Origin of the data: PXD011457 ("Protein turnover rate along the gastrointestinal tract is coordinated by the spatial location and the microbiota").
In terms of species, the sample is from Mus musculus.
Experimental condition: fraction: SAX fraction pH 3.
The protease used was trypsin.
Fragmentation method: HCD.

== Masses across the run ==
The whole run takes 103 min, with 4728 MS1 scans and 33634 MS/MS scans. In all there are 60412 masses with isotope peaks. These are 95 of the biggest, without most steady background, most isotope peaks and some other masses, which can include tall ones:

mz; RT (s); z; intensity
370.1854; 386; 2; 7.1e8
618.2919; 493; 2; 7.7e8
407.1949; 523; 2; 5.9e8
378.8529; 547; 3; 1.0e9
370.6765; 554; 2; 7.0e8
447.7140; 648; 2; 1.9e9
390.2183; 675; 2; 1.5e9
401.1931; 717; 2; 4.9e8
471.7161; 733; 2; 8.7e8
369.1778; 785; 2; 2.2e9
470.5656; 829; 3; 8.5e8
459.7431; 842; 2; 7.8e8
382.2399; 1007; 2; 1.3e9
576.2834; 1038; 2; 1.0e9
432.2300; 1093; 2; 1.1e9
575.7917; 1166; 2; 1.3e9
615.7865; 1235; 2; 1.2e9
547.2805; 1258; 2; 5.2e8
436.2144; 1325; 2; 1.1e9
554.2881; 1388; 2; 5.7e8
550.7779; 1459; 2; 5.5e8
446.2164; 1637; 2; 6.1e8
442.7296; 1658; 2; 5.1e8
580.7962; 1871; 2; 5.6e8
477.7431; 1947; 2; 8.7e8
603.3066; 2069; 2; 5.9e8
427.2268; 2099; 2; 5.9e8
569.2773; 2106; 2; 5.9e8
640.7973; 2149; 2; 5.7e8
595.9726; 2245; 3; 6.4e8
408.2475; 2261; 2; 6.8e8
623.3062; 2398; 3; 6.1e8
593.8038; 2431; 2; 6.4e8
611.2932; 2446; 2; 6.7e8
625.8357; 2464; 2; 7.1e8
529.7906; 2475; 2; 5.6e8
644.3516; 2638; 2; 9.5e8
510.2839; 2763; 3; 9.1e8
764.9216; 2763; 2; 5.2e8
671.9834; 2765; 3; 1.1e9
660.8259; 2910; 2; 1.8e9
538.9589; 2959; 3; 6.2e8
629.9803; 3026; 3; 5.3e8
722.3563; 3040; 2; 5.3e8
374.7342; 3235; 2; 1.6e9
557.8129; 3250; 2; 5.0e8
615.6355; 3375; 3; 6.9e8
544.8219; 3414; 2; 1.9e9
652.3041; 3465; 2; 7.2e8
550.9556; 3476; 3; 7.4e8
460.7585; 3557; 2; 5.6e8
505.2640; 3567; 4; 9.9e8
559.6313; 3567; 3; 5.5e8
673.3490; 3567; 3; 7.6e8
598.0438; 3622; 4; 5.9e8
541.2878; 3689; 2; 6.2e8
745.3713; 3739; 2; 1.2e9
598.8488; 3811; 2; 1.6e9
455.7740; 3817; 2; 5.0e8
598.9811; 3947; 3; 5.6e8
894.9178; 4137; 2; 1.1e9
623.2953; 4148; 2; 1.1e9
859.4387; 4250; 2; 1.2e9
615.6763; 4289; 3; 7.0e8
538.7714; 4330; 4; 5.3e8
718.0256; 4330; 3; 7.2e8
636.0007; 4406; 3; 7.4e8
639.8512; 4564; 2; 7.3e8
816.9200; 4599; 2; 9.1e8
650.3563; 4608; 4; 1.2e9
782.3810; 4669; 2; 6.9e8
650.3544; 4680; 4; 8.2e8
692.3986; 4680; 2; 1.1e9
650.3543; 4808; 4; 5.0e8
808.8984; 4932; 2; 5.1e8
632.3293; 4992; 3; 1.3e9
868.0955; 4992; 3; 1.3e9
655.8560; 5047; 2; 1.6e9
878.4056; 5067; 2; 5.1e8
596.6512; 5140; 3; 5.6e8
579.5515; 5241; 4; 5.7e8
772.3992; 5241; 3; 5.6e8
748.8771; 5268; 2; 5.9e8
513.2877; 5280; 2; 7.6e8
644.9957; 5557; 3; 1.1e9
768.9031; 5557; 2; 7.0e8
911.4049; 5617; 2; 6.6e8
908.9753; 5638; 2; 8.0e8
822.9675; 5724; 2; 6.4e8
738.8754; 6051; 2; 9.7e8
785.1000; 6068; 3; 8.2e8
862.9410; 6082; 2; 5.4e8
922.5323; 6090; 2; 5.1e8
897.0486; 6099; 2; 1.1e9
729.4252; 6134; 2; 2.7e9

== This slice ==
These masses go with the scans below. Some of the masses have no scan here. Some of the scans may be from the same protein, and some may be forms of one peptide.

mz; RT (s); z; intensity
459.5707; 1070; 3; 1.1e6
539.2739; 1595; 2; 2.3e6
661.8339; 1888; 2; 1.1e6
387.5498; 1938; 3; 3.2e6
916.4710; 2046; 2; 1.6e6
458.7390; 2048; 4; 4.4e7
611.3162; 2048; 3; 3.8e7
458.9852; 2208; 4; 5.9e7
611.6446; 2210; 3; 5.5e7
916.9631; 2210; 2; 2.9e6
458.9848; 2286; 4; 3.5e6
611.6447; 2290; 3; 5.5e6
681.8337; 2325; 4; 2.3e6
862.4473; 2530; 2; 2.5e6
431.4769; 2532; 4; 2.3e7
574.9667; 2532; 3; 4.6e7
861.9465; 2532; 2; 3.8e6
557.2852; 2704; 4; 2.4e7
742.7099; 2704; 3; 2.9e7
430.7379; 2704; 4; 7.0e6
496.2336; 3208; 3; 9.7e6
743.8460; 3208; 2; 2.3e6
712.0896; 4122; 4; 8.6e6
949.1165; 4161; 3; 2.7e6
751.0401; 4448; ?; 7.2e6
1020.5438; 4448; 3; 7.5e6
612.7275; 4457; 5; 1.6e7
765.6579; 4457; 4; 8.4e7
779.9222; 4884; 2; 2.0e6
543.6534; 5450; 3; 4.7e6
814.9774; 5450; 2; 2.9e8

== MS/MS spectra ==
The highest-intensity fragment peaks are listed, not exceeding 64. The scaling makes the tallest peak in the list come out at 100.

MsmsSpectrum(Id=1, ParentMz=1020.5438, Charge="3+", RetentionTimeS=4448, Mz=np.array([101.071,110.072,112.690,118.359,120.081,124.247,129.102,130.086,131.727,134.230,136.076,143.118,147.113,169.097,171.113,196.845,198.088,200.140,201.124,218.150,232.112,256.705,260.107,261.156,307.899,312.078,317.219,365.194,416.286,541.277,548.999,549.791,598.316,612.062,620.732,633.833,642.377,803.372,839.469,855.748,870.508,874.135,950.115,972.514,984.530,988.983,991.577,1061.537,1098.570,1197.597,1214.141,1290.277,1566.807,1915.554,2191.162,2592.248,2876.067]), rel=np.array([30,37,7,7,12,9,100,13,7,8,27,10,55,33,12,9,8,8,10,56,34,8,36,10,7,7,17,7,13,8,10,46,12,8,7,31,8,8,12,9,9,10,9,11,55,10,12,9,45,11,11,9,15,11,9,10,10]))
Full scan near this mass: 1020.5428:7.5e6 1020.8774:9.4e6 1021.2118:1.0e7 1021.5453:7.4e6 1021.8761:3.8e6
Peak identities: y1 at 147.113 | y2 at 218.150 | y3 at 317.219 | y4 at 416.286 | b2 at 260.107 | b5 at 642.377 | b8 at 984.530 | b9 at 1098.570 | b9++ at 549.791 | b10++ at 598.316 | b11++ at 633.833 | y1-H2O at 129.102 | y1-NH3 at 130.086 | y2-H2O at 200.140 | y2-NH3 at 201.124 | y18-H2O++ at 972.514 | b9-NH3++ at 541.277 | a2 at 232.112 | int(VA-CO) at 143.118 | int(PA) at 169.097 | int(VA) at 171.113 | int(HQV) at 365.194 | Imm-Q at 101.071 | Imm-H at 110.072 | Imm-Y at 136.076
Ranking:
1. C[+57.0215]VILRNIDNPAIADIYTEHAHQVVVAK 90%

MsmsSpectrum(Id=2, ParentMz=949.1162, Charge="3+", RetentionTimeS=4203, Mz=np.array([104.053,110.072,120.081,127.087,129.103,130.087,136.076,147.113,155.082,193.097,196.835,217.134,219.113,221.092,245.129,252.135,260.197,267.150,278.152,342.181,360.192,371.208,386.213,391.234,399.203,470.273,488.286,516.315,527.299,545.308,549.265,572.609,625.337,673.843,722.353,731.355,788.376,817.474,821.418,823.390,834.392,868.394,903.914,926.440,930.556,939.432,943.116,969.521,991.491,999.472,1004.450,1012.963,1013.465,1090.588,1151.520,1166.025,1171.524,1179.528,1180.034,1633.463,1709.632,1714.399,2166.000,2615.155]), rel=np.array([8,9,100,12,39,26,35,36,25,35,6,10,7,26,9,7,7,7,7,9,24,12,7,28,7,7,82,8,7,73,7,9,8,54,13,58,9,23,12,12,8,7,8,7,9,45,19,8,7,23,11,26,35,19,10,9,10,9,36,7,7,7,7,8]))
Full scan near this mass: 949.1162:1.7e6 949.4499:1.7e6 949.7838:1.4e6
Peak identities: y1 at 147.113 | y3 at 391.234 | y4 at 488.286 | y5 at 545.308 | y7 at 821.418 | b3 at 386.213 | b12++ at 673.843 | b13++ at 731.355 | b14++ at 788.376 | b15++ at 868.394 | b16++ at 903.914 | b17++ at 939.432 | b18++ at 1012.963 | b21++ at 1179.528 | y1-H2O at 129.103 | y1-NH3 at 130.087 | y4-H2O at 470.273 | b8-NH3 at 969.521 | b13-H2O++ at 722.353 | b18-NH3++ at 1004.450 | precursor-H2O+++ at 943.116 | int(GP-CO) at 127.087 | int(GP) at 155.082 | int(PF-CO) at 217.134 | int(AF) at 219.113 | int(PF) at 245.129 | int(GPP) at 252.135 | int(PPF) at 342.181 | int(GPPF) at 399.203 | Imm-F at 120.081 | Imm-Y at 136.076 | b18++ iso1 at 1013.465
Ranking:
1. QTRPYRLATGSDDNC[+57.0215]AAFFEGPPFK 99%

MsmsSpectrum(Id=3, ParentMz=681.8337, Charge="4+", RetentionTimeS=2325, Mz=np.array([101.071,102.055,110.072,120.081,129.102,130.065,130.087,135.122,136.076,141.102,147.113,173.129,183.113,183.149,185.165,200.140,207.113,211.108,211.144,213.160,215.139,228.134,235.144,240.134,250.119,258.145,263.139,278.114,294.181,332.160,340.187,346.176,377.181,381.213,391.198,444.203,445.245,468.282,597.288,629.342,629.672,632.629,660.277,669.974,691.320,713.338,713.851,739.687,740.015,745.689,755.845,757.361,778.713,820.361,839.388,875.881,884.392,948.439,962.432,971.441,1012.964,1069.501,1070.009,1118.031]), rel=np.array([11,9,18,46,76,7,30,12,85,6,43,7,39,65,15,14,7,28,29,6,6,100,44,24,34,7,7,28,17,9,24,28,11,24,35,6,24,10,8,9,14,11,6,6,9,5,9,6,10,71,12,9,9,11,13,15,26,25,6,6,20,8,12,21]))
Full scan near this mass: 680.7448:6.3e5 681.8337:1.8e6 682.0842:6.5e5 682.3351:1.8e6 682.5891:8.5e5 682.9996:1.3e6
Peak identities: y1 at 147.113 | y2 at 294.181 | y3 at 381.213 | y5 at 597.288 | y8 at 839.388 | y12++ at 691.320 | y13++ at 755.845 | y14++ at 820.361 | y15++ at 884.392 | y16++ at 948.439 | y16+++ at 632.629 | y17++ at 1012.964 | y18++ at 1069.501 | y18+++ at 713.338 | y19++ at 1118.031 | y19+++ at 745.689 | y20+++ at 778.713 | b2 at 228.134 | b3 at 391.198 | y1-H2O at 129.102 | y1-NH3 at 130.087 | y15-NH3++ at 875.881 | b2-NH3 at 211.108 | a2 at 200.140 | int(PL-CO) at 183.149 | int(PL) at 211.144 | int(YV-CO) at 235.144 | int(EK-H2O) at 240.134 | int(NY-CO) at 250.119 | int(EK) at 258.145 | int(YV) at 263.139 | int(NY) at 278.114 | int(PLE) at 340.187 | int(NYV) at 377.181 | int(PLEK) at 468.282 | Imm-Q at 101.071 | Imm-E at 102.055 | Imm-F at 120.081 | Imm-Y at 136.076 | y18++ iso1 at 1070.009
Ranking:
1. LNYVPLEKQEEERQEGGQSESFK 99%

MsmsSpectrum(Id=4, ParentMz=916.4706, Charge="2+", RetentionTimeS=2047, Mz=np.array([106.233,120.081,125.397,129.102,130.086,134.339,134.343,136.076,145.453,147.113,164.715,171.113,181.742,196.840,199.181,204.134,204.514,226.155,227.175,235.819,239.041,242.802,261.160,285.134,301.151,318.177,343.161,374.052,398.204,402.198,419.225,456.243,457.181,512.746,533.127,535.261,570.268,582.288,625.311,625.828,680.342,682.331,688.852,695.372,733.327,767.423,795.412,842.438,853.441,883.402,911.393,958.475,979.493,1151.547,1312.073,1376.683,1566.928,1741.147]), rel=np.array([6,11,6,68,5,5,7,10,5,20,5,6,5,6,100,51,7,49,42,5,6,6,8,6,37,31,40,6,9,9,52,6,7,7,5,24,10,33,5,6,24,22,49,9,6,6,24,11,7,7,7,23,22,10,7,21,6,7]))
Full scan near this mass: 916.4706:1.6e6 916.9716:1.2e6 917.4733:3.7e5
Peak identities: y1 at 147.113 | y2 at 204.134 | y3 at 318.177 | y4 at 419.225 | y5 at 582.288 | y6 at 695.372 | y7 at 842.438 | y8 at 979.493 | y10 at 1151.547 | y12 at 1376.683 | y12++ at 688.852 | b2 at 227.175 | b5 at 456.243 | b9 at 853.441 | b12++ at 625.828 | y1-H2O at 129.102 | y1-NH3 at 130.086 | y3-NH3 at 301.151 | y4-NH3 at 402.198 | y12-NH3++ at 680.342 | a2 at 199.181 | int(LG) at 171.113 | int(PK) at 226.155 | int(FL) at 261.160 | int(HF) at 285.134 | int(LGGD) at 343.161 | int(GDPK) at 398.204 | int(GDHF) at 457.181 | int(PKGDH) at 535.261 | int(PKGDHF) at 682.331 | Imm-F at 120.081 | Imm-Y at 136.076
Ranking:
1. ILGGDPKGDHFLYTNGK 99%

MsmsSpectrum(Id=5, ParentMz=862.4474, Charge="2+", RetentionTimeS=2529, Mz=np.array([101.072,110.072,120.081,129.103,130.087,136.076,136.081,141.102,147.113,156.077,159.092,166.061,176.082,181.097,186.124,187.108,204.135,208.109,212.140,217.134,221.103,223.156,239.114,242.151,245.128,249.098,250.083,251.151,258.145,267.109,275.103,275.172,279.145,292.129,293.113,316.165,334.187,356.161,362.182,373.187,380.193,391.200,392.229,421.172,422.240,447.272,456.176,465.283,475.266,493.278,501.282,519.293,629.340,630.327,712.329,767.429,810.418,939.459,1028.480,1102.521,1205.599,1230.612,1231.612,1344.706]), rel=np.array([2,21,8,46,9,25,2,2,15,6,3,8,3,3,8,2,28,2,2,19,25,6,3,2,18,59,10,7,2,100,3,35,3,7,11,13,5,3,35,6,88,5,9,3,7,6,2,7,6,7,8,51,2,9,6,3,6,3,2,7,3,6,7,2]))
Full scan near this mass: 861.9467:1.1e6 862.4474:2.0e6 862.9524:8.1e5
Peak identities: y1 at 147.113 | y2 at 204.135 | y3 at 275.172 | y4 at 422.240 | y5 at 519.293 | y7 at 810.418 | y8 at 939.459 | y9 at 1102.521 | y10 at 1230.612 | b2 at 267.109 | b3 at 380.193 | b4 at 493.278 | y1-H2O at 129.103 | y1-NH3 at 130.087 | y2-H2O at 186.124 | y2-NH3 at 187.108 | y3-NH3 at 258.145 | y6-NH3 at 630.327 | b2-H2O at 249.098 | b3-H2O at 362.182 | b4-H2O at 475.266 | a2 at 239.114 | a4 at 465.283 | int(PF-CO) at 217.134 | int(HL-CO) at 223.156 | int(PF) at 245.128 | int(HL) at 251.151 | int(YE-H2O) at 275.103 | int(YQ) at 292.129 | int(YE) at 293.113 | int(PFA) at 316.165 | int(QPF) at 373.187 | int(EYQ) at 421.172 | int(YEY) at 456.176 | Imm-Q at 101.072 | Imm-H at 110.072 | Imm-F at 120.081 | Imm-Y at 136.076 | y10 iso1 at 1231.612
Ranking:
1. EHLLKYEYQPFAGK at M+1 99%

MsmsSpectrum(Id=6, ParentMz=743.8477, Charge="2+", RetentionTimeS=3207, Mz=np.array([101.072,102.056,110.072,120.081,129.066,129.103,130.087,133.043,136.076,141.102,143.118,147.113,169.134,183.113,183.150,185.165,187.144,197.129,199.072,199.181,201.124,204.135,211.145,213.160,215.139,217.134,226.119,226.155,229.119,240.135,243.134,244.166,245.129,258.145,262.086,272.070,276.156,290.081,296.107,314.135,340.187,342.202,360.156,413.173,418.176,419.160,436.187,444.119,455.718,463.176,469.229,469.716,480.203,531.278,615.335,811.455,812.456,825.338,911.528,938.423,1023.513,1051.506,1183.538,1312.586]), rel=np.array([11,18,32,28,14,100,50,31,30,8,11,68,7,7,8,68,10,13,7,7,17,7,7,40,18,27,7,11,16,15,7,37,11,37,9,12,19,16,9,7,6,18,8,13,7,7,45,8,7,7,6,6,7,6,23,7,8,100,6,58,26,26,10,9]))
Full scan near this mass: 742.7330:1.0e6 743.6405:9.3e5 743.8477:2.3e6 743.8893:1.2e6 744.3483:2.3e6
Peak identities: y1 at 147.113 | y2 at 276.156 | y3 at 436.187 | b3 at 480.203 | b6 at 825.338 | b6++ at 413.173 | b7 at 938.423 | b7++ at 469.716 | b8 at 1051.506 | y1-H2O at 129.103 | y1-NH3 at 130.087 | y2-H2O at 258.145 | y3-H2O at 418.176 | y3-NH3 at 419.160 | b3-NH3 at 463.176 | a1 at 133.043 | a2 at 296.107 | a8 at 1023.513 | int(DL-CO) at 201.124 | int(DL) at 229.119 | int(C[+57.0215]E-CO) at 262.086 | int(C[+57.0215]E-H2O) at 272.070 | int(C[+57.0215]E) at 290.081 | int(DLI) at 342.202 | Imm-E at 102.056 | Imm-Y at 136.076
Ranking:
1. C[+57.0215]YRVMDLIC[+57.0215]EK 99%

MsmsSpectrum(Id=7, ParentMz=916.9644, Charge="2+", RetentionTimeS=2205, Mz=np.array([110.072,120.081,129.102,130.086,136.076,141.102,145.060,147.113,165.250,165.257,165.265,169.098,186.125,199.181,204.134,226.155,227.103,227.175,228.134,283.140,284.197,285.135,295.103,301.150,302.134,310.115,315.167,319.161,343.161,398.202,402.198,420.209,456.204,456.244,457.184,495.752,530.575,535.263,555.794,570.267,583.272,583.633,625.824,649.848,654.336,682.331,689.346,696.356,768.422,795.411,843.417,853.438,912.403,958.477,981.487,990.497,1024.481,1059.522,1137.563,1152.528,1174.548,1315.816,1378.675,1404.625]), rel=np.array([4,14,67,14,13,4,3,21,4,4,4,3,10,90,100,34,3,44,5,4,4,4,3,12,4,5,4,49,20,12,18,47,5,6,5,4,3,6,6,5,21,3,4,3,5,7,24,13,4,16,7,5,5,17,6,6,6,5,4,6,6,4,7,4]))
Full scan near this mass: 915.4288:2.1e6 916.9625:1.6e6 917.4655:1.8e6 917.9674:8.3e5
Against scan 4, the neutral mass is about 0.99 Da heavier. The peaks in common include that scan's b2, b5, b9, b12++, y1 and y2. Shifted by that mass: that scan's y3 to 319.161, y4 to 420.209, y5 to 583.272, y6 to 696.356, y7 to 843.417.
Peak identities: y1 at 147.113 | y2 at 204.134 | y3 at 319.161 | y4 at 420.209 | y5 at 583.272 | y6 at 696.356 | y7 at 843.417 | y10 at 1152.528 | y12++ at 689.346 | b2 at 227.175 | b3 at 284.197 | b5 at 456.244 | b9 at 853.438 | b10 at 990.497 | b10++ at 495.752 | b11 at 1137.563 | b12++ at 625.824 | y1-H2O at 129.102 | y1-NH3 at 130.086 | y2-H2O at 186.125 | y3-H2O at 301.150 | y3-NH3 at 302.134 | y4-H2O at 402.198 | a2 at 199.181 | int(PK) at 226.155 | int(LGG) at 228.134 | int(HF) at 285.135 | int(GDH) at 310.115 | int(LGGD) at 343.161 | int(GDPK) at 398.202 | int(GDHF) at 457.184 | int(PKGDH) at 535.263 | int(PKGDHF) at 682.331 | Imm-H at 110.072 | Imm-F at 120.081 | Imm-Y at 136.076
Ranking:
1. ILGGDPKGDHFLYTN[+0.9840]GK 99%

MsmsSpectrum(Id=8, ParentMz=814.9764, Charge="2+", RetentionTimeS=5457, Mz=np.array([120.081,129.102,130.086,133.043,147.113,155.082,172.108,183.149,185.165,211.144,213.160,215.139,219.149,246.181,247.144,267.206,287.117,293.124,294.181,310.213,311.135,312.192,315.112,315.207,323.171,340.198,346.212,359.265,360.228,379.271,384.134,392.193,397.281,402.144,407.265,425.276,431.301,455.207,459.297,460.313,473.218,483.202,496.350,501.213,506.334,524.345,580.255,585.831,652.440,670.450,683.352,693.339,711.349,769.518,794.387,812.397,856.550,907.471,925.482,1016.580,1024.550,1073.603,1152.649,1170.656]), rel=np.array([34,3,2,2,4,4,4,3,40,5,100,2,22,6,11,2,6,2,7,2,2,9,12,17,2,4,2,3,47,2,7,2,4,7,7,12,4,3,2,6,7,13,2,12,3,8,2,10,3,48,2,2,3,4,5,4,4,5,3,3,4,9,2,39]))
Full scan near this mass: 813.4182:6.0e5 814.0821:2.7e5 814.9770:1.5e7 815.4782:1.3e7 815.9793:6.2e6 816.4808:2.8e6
Peak identities: y1 at 147.113 | y2 at 246.181 | y3 at 359.265 | y4 at 460.313 | y6 at 670.450 | y7 at 769.518 | y8 at 856.550 | y9 at 1016.580 | y10 at 1073.603 | y11 at 1170.656 | y11++ at 585.831 | b2 at 213.160 | b3 at 360.228 | b4 at 459.297 | y1-H2O at 129.102 | y1-NH3 at 130.086 | y6-H2O at 652.440 | y11-H2O at 1152.649 | a2 at 185.165 | a4 at 431.301 | int(PG) at 155.082 | int(PL-CO) at 183.149 | int(PL) at 211.144 | int(LT) at 215.139 | int(VF-CO) at 219.149 | int(VF) at 247.144 | int(PLT-H2O) at 294.181 | int(VPL) at 310.213 | int(PLT) at 312.192 | int(PGC[+57.0215]) at 315.112 | int(VFV) at 346.212 | int(PGC[+57.0215]S) at 402.144 | int(PLTI) at 425.276 | int(PGC[+57.0215]SV) at 501.213 | int(PLTIV) at 524.345 | Imm-F at 120.081 | Imm-C(cam) at 133.043
Ranking:
1. IVFVPGC[+57.0215]SVPLTIVK 99%

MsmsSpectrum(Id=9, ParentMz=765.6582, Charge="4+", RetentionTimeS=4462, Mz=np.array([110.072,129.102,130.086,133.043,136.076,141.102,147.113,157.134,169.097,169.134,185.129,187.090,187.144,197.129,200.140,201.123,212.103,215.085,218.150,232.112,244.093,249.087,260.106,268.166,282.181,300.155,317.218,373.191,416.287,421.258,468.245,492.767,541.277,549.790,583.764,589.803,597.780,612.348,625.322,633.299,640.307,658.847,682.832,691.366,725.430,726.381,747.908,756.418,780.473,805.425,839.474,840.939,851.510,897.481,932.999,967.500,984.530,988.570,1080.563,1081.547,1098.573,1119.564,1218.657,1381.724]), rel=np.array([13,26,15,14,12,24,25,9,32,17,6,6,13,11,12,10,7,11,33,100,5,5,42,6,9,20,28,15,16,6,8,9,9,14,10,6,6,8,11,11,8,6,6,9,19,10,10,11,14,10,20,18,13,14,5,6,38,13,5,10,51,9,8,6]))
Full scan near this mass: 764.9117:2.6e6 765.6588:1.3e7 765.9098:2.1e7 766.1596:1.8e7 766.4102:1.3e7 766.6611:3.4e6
Same neutral mass as scan 1, at another charge and at about the same time. The peaks in common include that scan's b2, b8, b9, b9++, y1, y2, y3 and y4.
Peak identities: y1 at 147.113 | y2 at 218.150 | y3 at 317.218 | y4 at 416.287 | y7 at 780.473 | y8 at 851.510 | y9 at 988.570 | y11 at 1218.657 | y12 at 1381.724 | y12++ at 691.366 | y13++ at 747.908 | y14++ at 805.425 | y15++ at 840.939 | y16++ at 897.481 | y17++ at 932.999 | b2 at 260.106 | b3 at 373.191 | b6 at 756.418 | b8 at 984.530 | b8++ at 492.767 | b9 at 1098.573 | b9++ at 549.790 | y1-H2O at 129.102 | y1-NH3 at 130.086 | y2-H2O at 200.140 | y2-NH3 at 201.123 | b8-NH3 at 967.500 | b9-H2O at 1080.563 | b9-NH3 at 1081.547 | b9-NH3++ at 541.277 | b10-NH3++ at 589.803 | b11-NH3++ at 625.322 | a1 at 133.043 | a2 at 232.112 | int(PA-CO) at 141.102 | int(AI-CO) at 157.134 | int(PA) at 169.097 | int(AI) at 185.129 | int(NP) at 212.103 | int(PAI) at 282.181 | int(IAD) at 300.155 | int(PAIAD) at 468.245 | Imm-H at 110.072 | Imm-Y at 136.076
Ranking:
1. C[+57.0215]VILRNIDNPAIADIYTEHAHQVVVAK 99%

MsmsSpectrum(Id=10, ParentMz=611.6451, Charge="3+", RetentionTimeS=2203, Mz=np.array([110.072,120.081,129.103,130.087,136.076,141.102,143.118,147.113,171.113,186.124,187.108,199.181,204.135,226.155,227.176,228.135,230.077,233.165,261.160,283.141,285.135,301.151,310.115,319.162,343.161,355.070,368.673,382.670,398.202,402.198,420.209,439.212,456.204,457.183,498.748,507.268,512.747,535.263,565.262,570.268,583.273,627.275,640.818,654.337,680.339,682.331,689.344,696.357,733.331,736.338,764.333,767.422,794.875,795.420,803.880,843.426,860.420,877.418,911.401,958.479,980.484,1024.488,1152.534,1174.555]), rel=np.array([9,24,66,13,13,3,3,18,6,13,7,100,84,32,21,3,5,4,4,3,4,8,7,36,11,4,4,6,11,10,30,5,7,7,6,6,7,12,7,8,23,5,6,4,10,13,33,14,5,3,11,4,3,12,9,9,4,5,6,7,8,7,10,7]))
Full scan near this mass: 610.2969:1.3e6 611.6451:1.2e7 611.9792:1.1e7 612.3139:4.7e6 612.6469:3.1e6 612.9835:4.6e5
The same neutral mass as scan 7, in a different charge state and at about the same time. The peaks in common include that scan's y2, y3, y4, y5, y6, y7, y10 and y12++.
Peak identities: y1 at 147.113 | y2 at 204.135 | y3 at 319.162 | y4 at 420.209 | y5 at 583.273 | y6 at 696.357 | y7 at 843.426 | y8 at 980.484 | y10 at 1152.534 | y11++ at 640.818 | y12++ at 689.344 | y15++ at 803.880 | y16++ at 860.420 | b2 at 227.176 | y1-H2O at 129.103 | y1-NH3 at 130.087 | y2-H2O at 186.124 | y2-NH3 at 187.108 | y3-H2O at 301.151 | y4-H2O at 402.198 | y5-H2O at 565.262 | y12-H2O++ at 680.339 | y15-H2O++ at 794.875 | a2 at 199.181 | int(LG-CO) at 143.118 | int(LG) at 171.113 | int(PK) at 226.155 | int(LGG) at 228.135 | int(GGD) at 230.077 | int(FL-CO) at 233.165 | int(FL) at 261.160 | int(HF) at 285.135 | int(GDH) at 310.115 | int(LGGD) at 343.161 | int(GDPK) at 398.202 | int(GDHF) at 457.183 | int(PKGDH) at 535.263 | int(PKGDHF) at 682.331 | Imm-H at 110.072 | Imm-F at 120.081 | Imm-Y at 136.076
Ranking:
1. ILGGDPKGDHFLYTN[+0.9840]GK 99%

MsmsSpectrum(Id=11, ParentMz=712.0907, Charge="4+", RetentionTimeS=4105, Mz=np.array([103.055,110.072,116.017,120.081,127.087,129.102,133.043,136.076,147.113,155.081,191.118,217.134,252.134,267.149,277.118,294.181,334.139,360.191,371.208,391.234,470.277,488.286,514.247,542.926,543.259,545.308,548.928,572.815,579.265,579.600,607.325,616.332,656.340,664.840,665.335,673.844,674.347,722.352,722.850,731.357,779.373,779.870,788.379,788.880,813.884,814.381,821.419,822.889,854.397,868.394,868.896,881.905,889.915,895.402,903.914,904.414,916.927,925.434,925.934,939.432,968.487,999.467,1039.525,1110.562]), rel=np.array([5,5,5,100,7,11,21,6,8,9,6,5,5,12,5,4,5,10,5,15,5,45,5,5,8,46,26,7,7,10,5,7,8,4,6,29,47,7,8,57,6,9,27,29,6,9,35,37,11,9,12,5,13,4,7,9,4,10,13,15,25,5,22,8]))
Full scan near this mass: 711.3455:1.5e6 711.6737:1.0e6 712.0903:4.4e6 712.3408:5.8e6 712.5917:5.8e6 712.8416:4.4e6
Same neutral mass as scan 2, at another charge, but 2 min earlier. Shared peaks include scan 2's b15++, b16++, b17++, y1, y3, y4, y5 and y7.
Peak identities: y1 at 147.113 | y2 at 294.181 | y3 at 391.234 | y4 at 488.286 | y5 at 545.308 | y6 at 674.347 | y7 at 821.419 | y8 at 968.487 | y9 at 1039.525 | y10 at 1110.562 | b10++ at 572.815 | b11++ at 616.332 | b12++ at 673.844 | b13++ at 731.357 | b14++ at 788.379 | b15++ at 868.394 | b15+++ at 579.265 | b16++ at 903.914 | b17++ at 939.432 | y1-H2O at 129.102 | y4-H2O at 470.277 | y6-H2O at 656.340 | b11-H2O++ at 607.325 | b12-H2O++ at 664.840 | b12-NH3++ at 665.335 | b13-H2O++ at 722.352 | b13-NH3++ at 722.850 | b14-H2O++ at 779.373 | b14-NH3++ at 779.870 | b16-NH3++ at 895.402 | int(GP-CO) at 127.087 | int(GP) at 155.081 | int(GPP) at 252.134 | int(FE) at 277.118 | int(FEG) at 334.139 | Imm-F at 120.081 | Imm-C(cam) at 133.043 | Imm-Y at 136.076 | b15+++ iso1 at 579.600 | b14++ iso1 at 788.880 | b15++ iso1 at 868.896 | b16++ iso1 at 904.414
Ranking:
1. QTRPYRLATGSDDNC[+57.0215]AAFFEGPPFK 99%

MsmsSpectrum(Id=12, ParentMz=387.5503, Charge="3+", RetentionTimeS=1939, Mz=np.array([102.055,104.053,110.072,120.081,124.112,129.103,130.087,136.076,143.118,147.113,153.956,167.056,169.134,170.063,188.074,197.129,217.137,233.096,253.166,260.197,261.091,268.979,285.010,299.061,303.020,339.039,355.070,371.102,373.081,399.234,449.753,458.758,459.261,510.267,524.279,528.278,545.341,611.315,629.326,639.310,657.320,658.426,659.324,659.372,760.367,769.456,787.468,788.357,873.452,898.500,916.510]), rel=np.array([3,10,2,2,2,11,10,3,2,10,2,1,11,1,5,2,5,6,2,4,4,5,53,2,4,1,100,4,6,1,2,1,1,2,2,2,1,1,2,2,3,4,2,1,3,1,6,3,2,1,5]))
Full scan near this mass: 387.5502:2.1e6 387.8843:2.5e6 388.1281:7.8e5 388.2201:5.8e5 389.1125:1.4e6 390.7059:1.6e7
Peak identities: y1 at 147.113 | y2 at 260.197 | y4 at 545.341 | y5 at 658.426 | y6 at 787.468 | y7 at 916.510 | y7++ at 458.758 | y8++ at 524.279 | y1-H2O at 129.103 | y1-NH3 at 130.087 | y6-H2O at 769.456 | y7-H2O at 898.500 | y7-H2O++ at 449.753 | a2 at 217.137 | int(ELR) at 399.234 | int(EELR) at 528.278 | Imm-E at 102.055 | Imm-M at 104.053 | y7++ iso1 at 459.261
Ranking:
1. IMEELREIK 95%
2. LMEEIRELK 5%
I/L variants: identical fragment masses.

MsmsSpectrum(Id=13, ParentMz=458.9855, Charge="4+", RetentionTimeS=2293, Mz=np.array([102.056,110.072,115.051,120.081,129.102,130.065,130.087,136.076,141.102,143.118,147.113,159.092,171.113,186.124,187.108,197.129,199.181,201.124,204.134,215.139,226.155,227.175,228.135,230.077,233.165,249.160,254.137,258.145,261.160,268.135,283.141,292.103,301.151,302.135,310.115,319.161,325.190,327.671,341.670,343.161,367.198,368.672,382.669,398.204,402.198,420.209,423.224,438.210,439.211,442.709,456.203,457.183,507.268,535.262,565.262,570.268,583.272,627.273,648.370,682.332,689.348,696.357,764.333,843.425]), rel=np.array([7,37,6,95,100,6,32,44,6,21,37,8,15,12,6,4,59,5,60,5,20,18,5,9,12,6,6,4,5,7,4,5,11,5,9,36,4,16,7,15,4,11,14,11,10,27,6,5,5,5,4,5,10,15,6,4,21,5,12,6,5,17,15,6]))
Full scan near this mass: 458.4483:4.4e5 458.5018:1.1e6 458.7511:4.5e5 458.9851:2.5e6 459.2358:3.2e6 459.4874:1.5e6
Same neutral mass as scan 10, in a different charge state. The peaks in common include scan 10's y1, y2, y3, y4, y5, y6, y7 and y12++.
Peak identities: y1 at 147.113 | y2 at 204.134 | y3 at 319.161 | y4 at 420.209 | y5 at 583.272 | y6 at 696.357 | y7 at 843.425 | y12++ at 689.348 | b2 at 227.175 | y1-H2O at 129.102 | y1-NH3 at 130.087 | y2-H2O at 186.124 | y2-NH3 at 187.108 | y3-H2O at 301.151 | y3-NH3 at 302.135 | y4-H2O at 402.198 | y5-H2O at 565.262 | a2 at 199.181 | int(GG) at 115.051 | int(LG-CO) at 143.118 | int(LG) at 171.113 | int(PK) at 226.155 | int(LGG) at 228.135 | int(GGD) at 230.077 | int(FL-CO) at 233.165 | int(FL) at 261.160 | int(GDH) at 310.115 | int(LGGD) at 343.161 | int(GDPK) at 398.204 | int(KGDH) at 438.210 | int(GDHF) at 457.183 | int(PKGDH) at 535.262 | int(PKGDHF) at 682.332 | Imm-H at 110.072 | Imm-F at 120.081 | Imm-Y at 136.076
Ranking:
1. ILGGDPKGDHFLYTN[+0.9840]GK 99%

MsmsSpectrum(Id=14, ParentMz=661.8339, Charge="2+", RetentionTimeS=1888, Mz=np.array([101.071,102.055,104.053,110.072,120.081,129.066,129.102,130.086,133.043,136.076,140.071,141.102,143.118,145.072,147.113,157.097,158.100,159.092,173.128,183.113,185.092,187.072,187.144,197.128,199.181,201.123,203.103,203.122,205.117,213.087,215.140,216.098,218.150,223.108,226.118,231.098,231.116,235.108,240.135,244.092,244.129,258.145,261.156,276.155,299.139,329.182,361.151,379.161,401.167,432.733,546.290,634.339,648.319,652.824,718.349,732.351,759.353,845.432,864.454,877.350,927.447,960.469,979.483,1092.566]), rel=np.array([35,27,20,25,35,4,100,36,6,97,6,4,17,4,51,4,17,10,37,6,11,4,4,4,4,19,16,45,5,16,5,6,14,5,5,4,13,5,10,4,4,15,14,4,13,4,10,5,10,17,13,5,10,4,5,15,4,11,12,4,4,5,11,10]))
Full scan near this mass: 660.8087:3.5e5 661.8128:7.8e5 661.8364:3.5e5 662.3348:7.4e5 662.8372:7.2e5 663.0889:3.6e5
Peak identities: y1 at 147.113 | y2 at 276.155 | y7 at 864.454 | y7++ at 432.733 | y8 at 979.483 | y9 at 1092.566 | b2 at 231.098 | y1-H2O at 129.102 | y1-NH3 at 130.086 | y2-H2O at 258.145 | b2-H2O at 213.087 | a1 at 102.055 | a2 at 203.103 | precursor-H2O++ at 652.824 | Imm-F at 120.081
Ranking:
1. ETLDFREVGEK 99%

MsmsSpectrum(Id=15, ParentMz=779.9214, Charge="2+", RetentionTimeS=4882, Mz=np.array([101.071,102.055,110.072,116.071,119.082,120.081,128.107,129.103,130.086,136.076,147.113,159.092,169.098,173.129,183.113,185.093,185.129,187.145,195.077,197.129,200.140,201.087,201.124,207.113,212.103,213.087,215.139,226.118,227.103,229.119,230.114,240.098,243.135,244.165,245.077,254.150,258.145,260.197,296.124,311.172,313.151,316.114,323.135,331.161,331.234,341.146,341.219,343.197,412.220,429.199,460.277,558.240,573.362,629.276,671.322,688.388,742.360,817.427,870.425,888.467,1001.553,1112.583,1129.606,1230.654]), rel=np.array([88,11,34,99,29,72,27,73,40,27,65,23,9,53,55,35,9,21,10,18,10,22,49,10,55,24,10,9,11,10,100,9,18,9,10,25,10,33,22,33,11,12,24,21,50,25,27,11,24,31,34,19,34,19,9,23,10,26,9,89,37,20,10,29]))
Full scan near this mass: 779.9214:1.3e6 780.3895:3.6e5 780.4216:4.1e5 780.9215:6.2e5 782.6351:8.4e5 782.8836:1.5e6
Peak identities: y1 at 147.113 | y2 at 260.197 | y3 at 331.234 | y4 at 460.277 | y5 at 573.362 | y6 at 688.388 | y7 at 817.427 | y8 at 888.467 | y9 at 1001.553 | y10 at 1129.606 | y11 at 1230.654 | b2 at 201.124 | y1-H2O at 129.103 | y1-NH3 at 130.086 | y10-NH3 at 1112.583 | b2-H2O at 183.113 | b3-H2O at 311.172 | b4-H2O at 412.220 | a2 at 173.129 | int(TQT-H2O) at 313.151 | int(AED) at 316.114 | int(TQT) at 331.161 | int(TQL) at 343.197 | int(LAED) at 429.199 | Imm-Q at 101.071 | Imm-E at 102.055
Ranking:
1. VTQTQLAEDIEALK 99%

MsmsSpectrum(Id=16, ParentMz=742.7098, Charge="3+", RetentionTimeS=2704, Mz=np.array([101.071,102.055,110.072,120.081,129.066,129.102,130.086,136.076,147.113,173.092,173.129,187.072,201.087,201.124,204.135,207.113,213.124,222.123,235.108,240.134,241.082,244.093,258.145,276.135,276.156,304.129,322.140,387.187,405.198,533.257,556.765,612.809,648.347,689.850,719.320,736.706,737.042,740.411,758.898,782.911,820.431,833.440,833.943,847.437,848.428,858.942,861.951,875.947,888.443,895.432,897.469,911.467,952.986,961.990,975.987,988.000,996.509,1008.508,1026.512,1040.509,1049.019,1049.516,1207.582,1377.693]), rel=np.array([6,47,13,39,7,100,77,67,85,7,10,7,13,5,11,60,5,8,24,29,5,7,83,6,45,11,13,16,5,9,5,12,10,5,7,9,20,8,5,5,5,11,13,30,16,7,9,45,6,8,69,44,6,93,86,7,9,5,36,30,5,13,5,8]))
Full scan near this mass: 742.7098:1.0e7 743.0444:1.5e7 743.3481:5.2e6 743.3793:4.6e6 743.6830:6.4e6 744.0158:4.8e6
Peak identities: y1 at 147.113 | y2 at 276.156 | y3 at 405.198 | y5 at 533.257 | y7 at 719.320 | y13++ at 689.850 | y18++ at 952.986 | y19++ at 996.509 | b2 at 235.108 | b3 at 322.140 | b6 at 648.347 | b8 at 848.428 | b11++ at 612.809 | b15++ at 782.911 | b16++ at 847.437 | b17++ at 875.947 | b18++ at 911.467 | b19++ at 975.987 | b20++ at 1040.509 | y1-H2O at 129.102 | y1-NH3 at 130.086 | y2-H2O at 258.145 | y3-H2O at 387.187 | y16-H2O++ at 858.942 | y19-NH3++ at 988.000 | b3-H2O at 304.129 | b11-NH3 at 1207.582 | b13-NH3 at 1377.693 | a2 at 207.113 | a8 at 820.431 | precursor-H2O+++ at 736.706 | precursor-NH3+++ at 737.042 | int(GA-CO) at 101.071 | int(GA) at 129.066 | int(AE-CO) at 173.092 | int(SL-CO) at 173.129 | int(GE) at 187.072 | int(AE) at 201.087 | int(SL) at 201.124 | int(GEG) at 244.093 | Imm-E at 102.055 | Imm-Y at 136.076
Ranking:
1. AYSLGRAEYGRLGLGEGAEEK 99%

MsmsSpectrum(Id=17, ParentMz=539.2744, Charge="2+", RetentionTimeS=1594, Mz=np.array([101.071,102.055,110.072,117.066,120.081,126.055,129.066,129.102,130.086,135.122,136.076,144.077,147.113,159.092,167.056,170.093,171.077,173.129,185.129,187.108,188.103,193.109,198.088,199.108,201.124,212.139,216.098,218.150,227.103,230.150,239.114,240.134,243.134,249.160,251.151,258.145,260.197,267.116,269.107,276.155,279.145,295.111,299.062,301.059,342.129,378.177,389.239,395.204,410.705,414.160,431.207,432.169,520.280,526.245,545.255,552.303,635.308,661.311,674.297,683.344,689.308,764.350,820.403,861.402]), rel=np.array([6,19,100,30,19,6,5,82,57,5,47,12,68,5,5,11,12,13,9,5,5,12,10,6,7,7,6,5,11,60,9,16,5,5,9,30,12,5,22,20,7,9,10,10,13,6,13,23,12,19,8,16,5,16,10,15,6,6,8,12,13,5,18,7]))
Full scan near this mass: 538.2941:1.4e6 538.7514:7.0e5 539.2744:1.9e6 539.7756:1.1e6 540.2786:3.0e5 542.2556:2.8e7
Peak identities: y1 at 147.113 | y2 at 276.155 | y3 at 389.239 | y4 at 552.303 | y5 at 683.344 | y6 at 820.403 | y6++ at 410.705 | b2 at 258.145 | b3 at 395.204 | b4 at 526.245 | b5 at 689.308 | y1-H2O at 129.102 | y1-NH3 at 130.086 | b2-H2O at 240.134 | a1 at 117.066 | a2 at 230.150 | a5 at 661.311 | int(LE) at 243.134 | int(LH) at 251.151 | int(MY-CO) at 267.116 | int(HM) at 269.107 | int(MY) at 295.111 | int(HMY) at 432.169 | int(LHMY) at 545.255 | Imm-E at 102.055 | Imm-H at 110.072 | Imm-Y at 136.076
Ranking:
1. [+57.0215]-SLHMYLEK 75%
2. anything else 25%

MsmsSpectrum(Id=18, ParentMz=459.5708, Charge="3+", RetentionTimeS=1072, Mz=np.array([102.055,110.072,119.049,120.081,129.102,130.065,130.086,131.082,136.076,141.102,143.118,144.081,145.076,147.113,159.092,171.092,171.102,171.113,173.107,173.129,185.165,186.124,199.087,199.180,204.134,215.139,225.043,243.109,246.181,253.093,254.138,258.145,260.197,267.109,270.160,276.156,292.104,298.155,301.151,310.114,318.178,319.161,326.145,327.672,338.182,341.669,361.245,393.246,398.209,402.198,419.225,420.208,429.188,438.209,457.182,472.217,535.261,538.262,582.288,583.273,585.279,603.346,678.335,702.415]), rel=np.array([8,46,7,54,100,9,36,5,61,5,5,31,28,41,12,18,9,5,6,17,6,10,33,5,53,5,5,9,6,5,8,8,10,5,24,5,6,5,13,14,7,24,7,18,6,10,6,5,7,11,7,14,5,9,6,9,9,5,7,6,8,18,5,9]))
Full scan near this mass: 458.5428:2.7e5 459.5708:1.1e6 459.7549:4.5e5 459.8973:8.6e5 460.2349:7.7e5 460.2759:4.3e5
Against scan 4, this peptide measures about 455.24 Da lighter. Recurring here: scan 4's y1, y2, y3, y4 and y5.
Peak identities: y1 at 147.113 | y2 at 204.134 | y3 at 318.178 | y4 at 419.225 | y5 at 582.288 | b5 at 535.261 | b6++ at 341.669 | y1-H2O at 129.102 | y1-NH3 at 130.086 | y2-H2O at 186.124 | y3-NH3 at 301.151 | y4-NH3 at 402.198 | int(GDH) at 310.114 | int(KGDH) at 438.209 | int(GDHF) at 457.182 | Imm-H at 110.072 | Imm-F at 120.081 | Imm-Y at 136.076
Ranking:
1. PKGDHFLYTNGK 98%

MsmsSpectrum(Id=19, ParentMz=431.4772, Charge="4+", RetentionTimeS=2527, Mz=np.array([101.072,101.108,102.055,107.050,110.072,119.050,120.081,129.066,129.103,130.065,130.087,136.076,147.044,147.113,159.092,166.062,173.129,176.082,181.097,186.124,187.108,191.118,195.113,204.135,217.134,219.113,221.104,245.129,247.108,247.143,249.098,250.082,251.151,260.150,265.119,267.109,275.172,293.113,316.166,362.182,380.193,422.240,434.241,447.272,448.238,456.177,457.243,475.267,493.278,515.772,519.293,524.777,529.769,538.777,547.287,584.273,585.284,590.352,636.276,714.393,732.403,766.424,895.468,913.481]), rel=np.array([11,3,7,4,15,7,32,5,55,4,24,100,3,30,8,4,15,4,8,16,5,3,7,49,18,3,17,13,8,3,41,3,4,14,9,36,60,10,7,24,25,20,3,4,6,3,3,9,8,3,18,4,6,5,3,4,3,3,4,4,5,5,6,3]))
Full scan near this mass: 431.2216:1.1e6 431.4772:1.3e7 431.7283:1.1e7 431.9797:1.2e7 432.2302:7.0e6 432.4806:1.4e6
Peak identities: y1 at 147.113 | y2 at 204.135 | y3 at 275.172 | y4 at 422.240 | y5 at 519.293 | y5++ at 260.150 | b2 at 267.109 | b3 at 380.193 | b4 at 493.278 | b4++ at 247.143 | b7 at 913.481 | b7++ at 457.243 | b8++ at 538.777 | y1-H2O at 129.103 | y1-NH3 at 130.087 | y2-H2O at 186.124 | y2-NH3 at 187.108 | b2-H2O at 249.098 | b3-H2O at 362.182 | b4-H2O at 475.267 | b6-H2O at 766.424 | b7-H2O at 895.468 | b7-H2O++ at 448.238 | b8-H2O++ at 529.769 | a1 at 102.055 | int(AG) at 129.066 | int(FA-CO) at 191.118 | int(PF-CO) at 217.134 | int(FA) at 219.113 | int(PF) at 245.129 | int(HL) at 251.151 | int(YE-CO) at 265.119 | int(YE) at 293.113 | int(PFA) at 316.166 | int(YEY) at 456.177 | int(KYEY) at 584.273 | Imm-Q at 101.072 | Imm-K at 101.108 | Imm-H at 110.072 | Imm-F at 120.081 | Imm-Y at 136.076
Ranking:
1. EHLLKYEYQPFAGK 99%

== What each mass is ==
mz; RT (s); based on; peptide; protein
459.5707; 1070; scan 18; PKGDHFLYTNGK; Wdr1
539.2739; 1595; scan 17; [+57.0215]-SLHMYLEK (uncertain); Eci1, if the peptide is right
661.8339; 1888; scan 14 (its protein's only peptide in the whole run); ETLDFREVGEK; Rimoc1 (rests on one peptide)
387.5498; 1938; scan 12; IMEELREIK; Tmcc3
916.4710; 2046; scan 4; ILGGDPKGDHFLYTNGK; Wdr1
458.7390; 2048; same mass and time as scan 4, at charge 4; ILGGDPKGDHFLYTNGK; Wdr1
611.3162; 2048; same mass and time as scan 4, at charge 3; ILGGDPKGDHFLYTNGK; Wdr1
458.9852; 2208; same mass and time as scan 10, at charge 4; ILGGDPKGDHFLYTN[+0.9840]GK; Wdr1
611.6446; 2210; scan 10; ILGGDPKGDHFLYTN[+0.9840]GK; Wdr1
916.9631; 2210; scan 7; ILGGDPKGDHFLYTN[+0.9840]GK; Wdr1
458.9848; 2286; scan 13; ILGGDPKGDHFLYTN[+0.9840]GK; Wdr1
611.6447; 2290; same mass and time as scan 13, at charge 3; ILGGDPKGDHFLYTN[+0.9840]GK; Wdr1
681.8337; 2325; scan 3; LNYVPLEKQEEERQEGGQSESFK; Ddx46
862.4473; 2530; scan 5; EHLLKYEYQPFAGK at M+1; Wdr1
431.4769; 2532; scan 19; EHLLKYEYQPFAGK; Wdr1
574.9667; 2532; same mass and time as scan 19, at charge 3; EHLLKYEYQPFAGK; Wdr1
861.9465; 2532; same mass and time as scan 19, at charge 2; EHLLKYEYQPFAGK; Wdr1
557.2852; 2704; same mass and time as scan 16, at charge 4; AYSLGRAEYGRLGLGEGAEEK; Rcc1
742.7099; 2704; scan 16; AYSLGRAEYGRLGLGEGAEEK; Rcc1
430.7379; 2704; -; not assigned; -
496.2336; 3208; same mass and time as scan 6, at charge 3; C[+57.0215]YRVMDLIC[+57.0215]EK; Ankmy2
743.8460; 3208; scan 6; C[+57.0215]YRVMDLIC[+57.0215]EK; Ankmy2
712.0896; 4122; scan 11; QTRPYRLATGSDDNC[+57.0215]AAFFEGPPFK; Wdr1
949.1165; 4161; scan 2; QTRPYRLATGSDDNC[+57.0215]AAFFEGPPFK; Wdr1
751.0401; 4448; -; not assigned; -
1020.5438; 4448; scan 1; C[+57.0215]VILRNIDNPAIADIYTEHAHQVVVAK; Wdr1
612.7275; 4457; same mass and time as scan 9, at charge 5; C[+57.0215]VILRNIDNPAIADIYTEHAHQVVVAK; Wdr1
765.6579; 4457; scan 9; C[+57.0215]VILRNIDNPAIADIYTEHAHQVVVAK; Wdr1
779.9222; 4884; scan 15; VTQTQLAEDIEALK; Tmcc3
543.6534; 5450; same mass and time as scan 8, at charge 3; IVFVPGC[+57.0215]SVPLTIVK; Rars1
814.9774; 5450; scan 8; IVFVPGC[+57.0215]SVPLTIVK; Rars1

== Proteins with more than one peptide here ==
- Scans 1, 2, 4, 5, 7, 9, 10, 11, 13, 18 and 19: 5 peptides of WD repeat-containing protein 1 (Wdr1, O88342). These scans cover residues 22-65, 91-104 and 156-180 of its 606 residues.
- Scans 12 and 15: 2 peptides of Transmembrane and coiled-coil domain protein 3 (Tmcc3, Q8R310). These scans cover residues 290-312 of its 477 residues.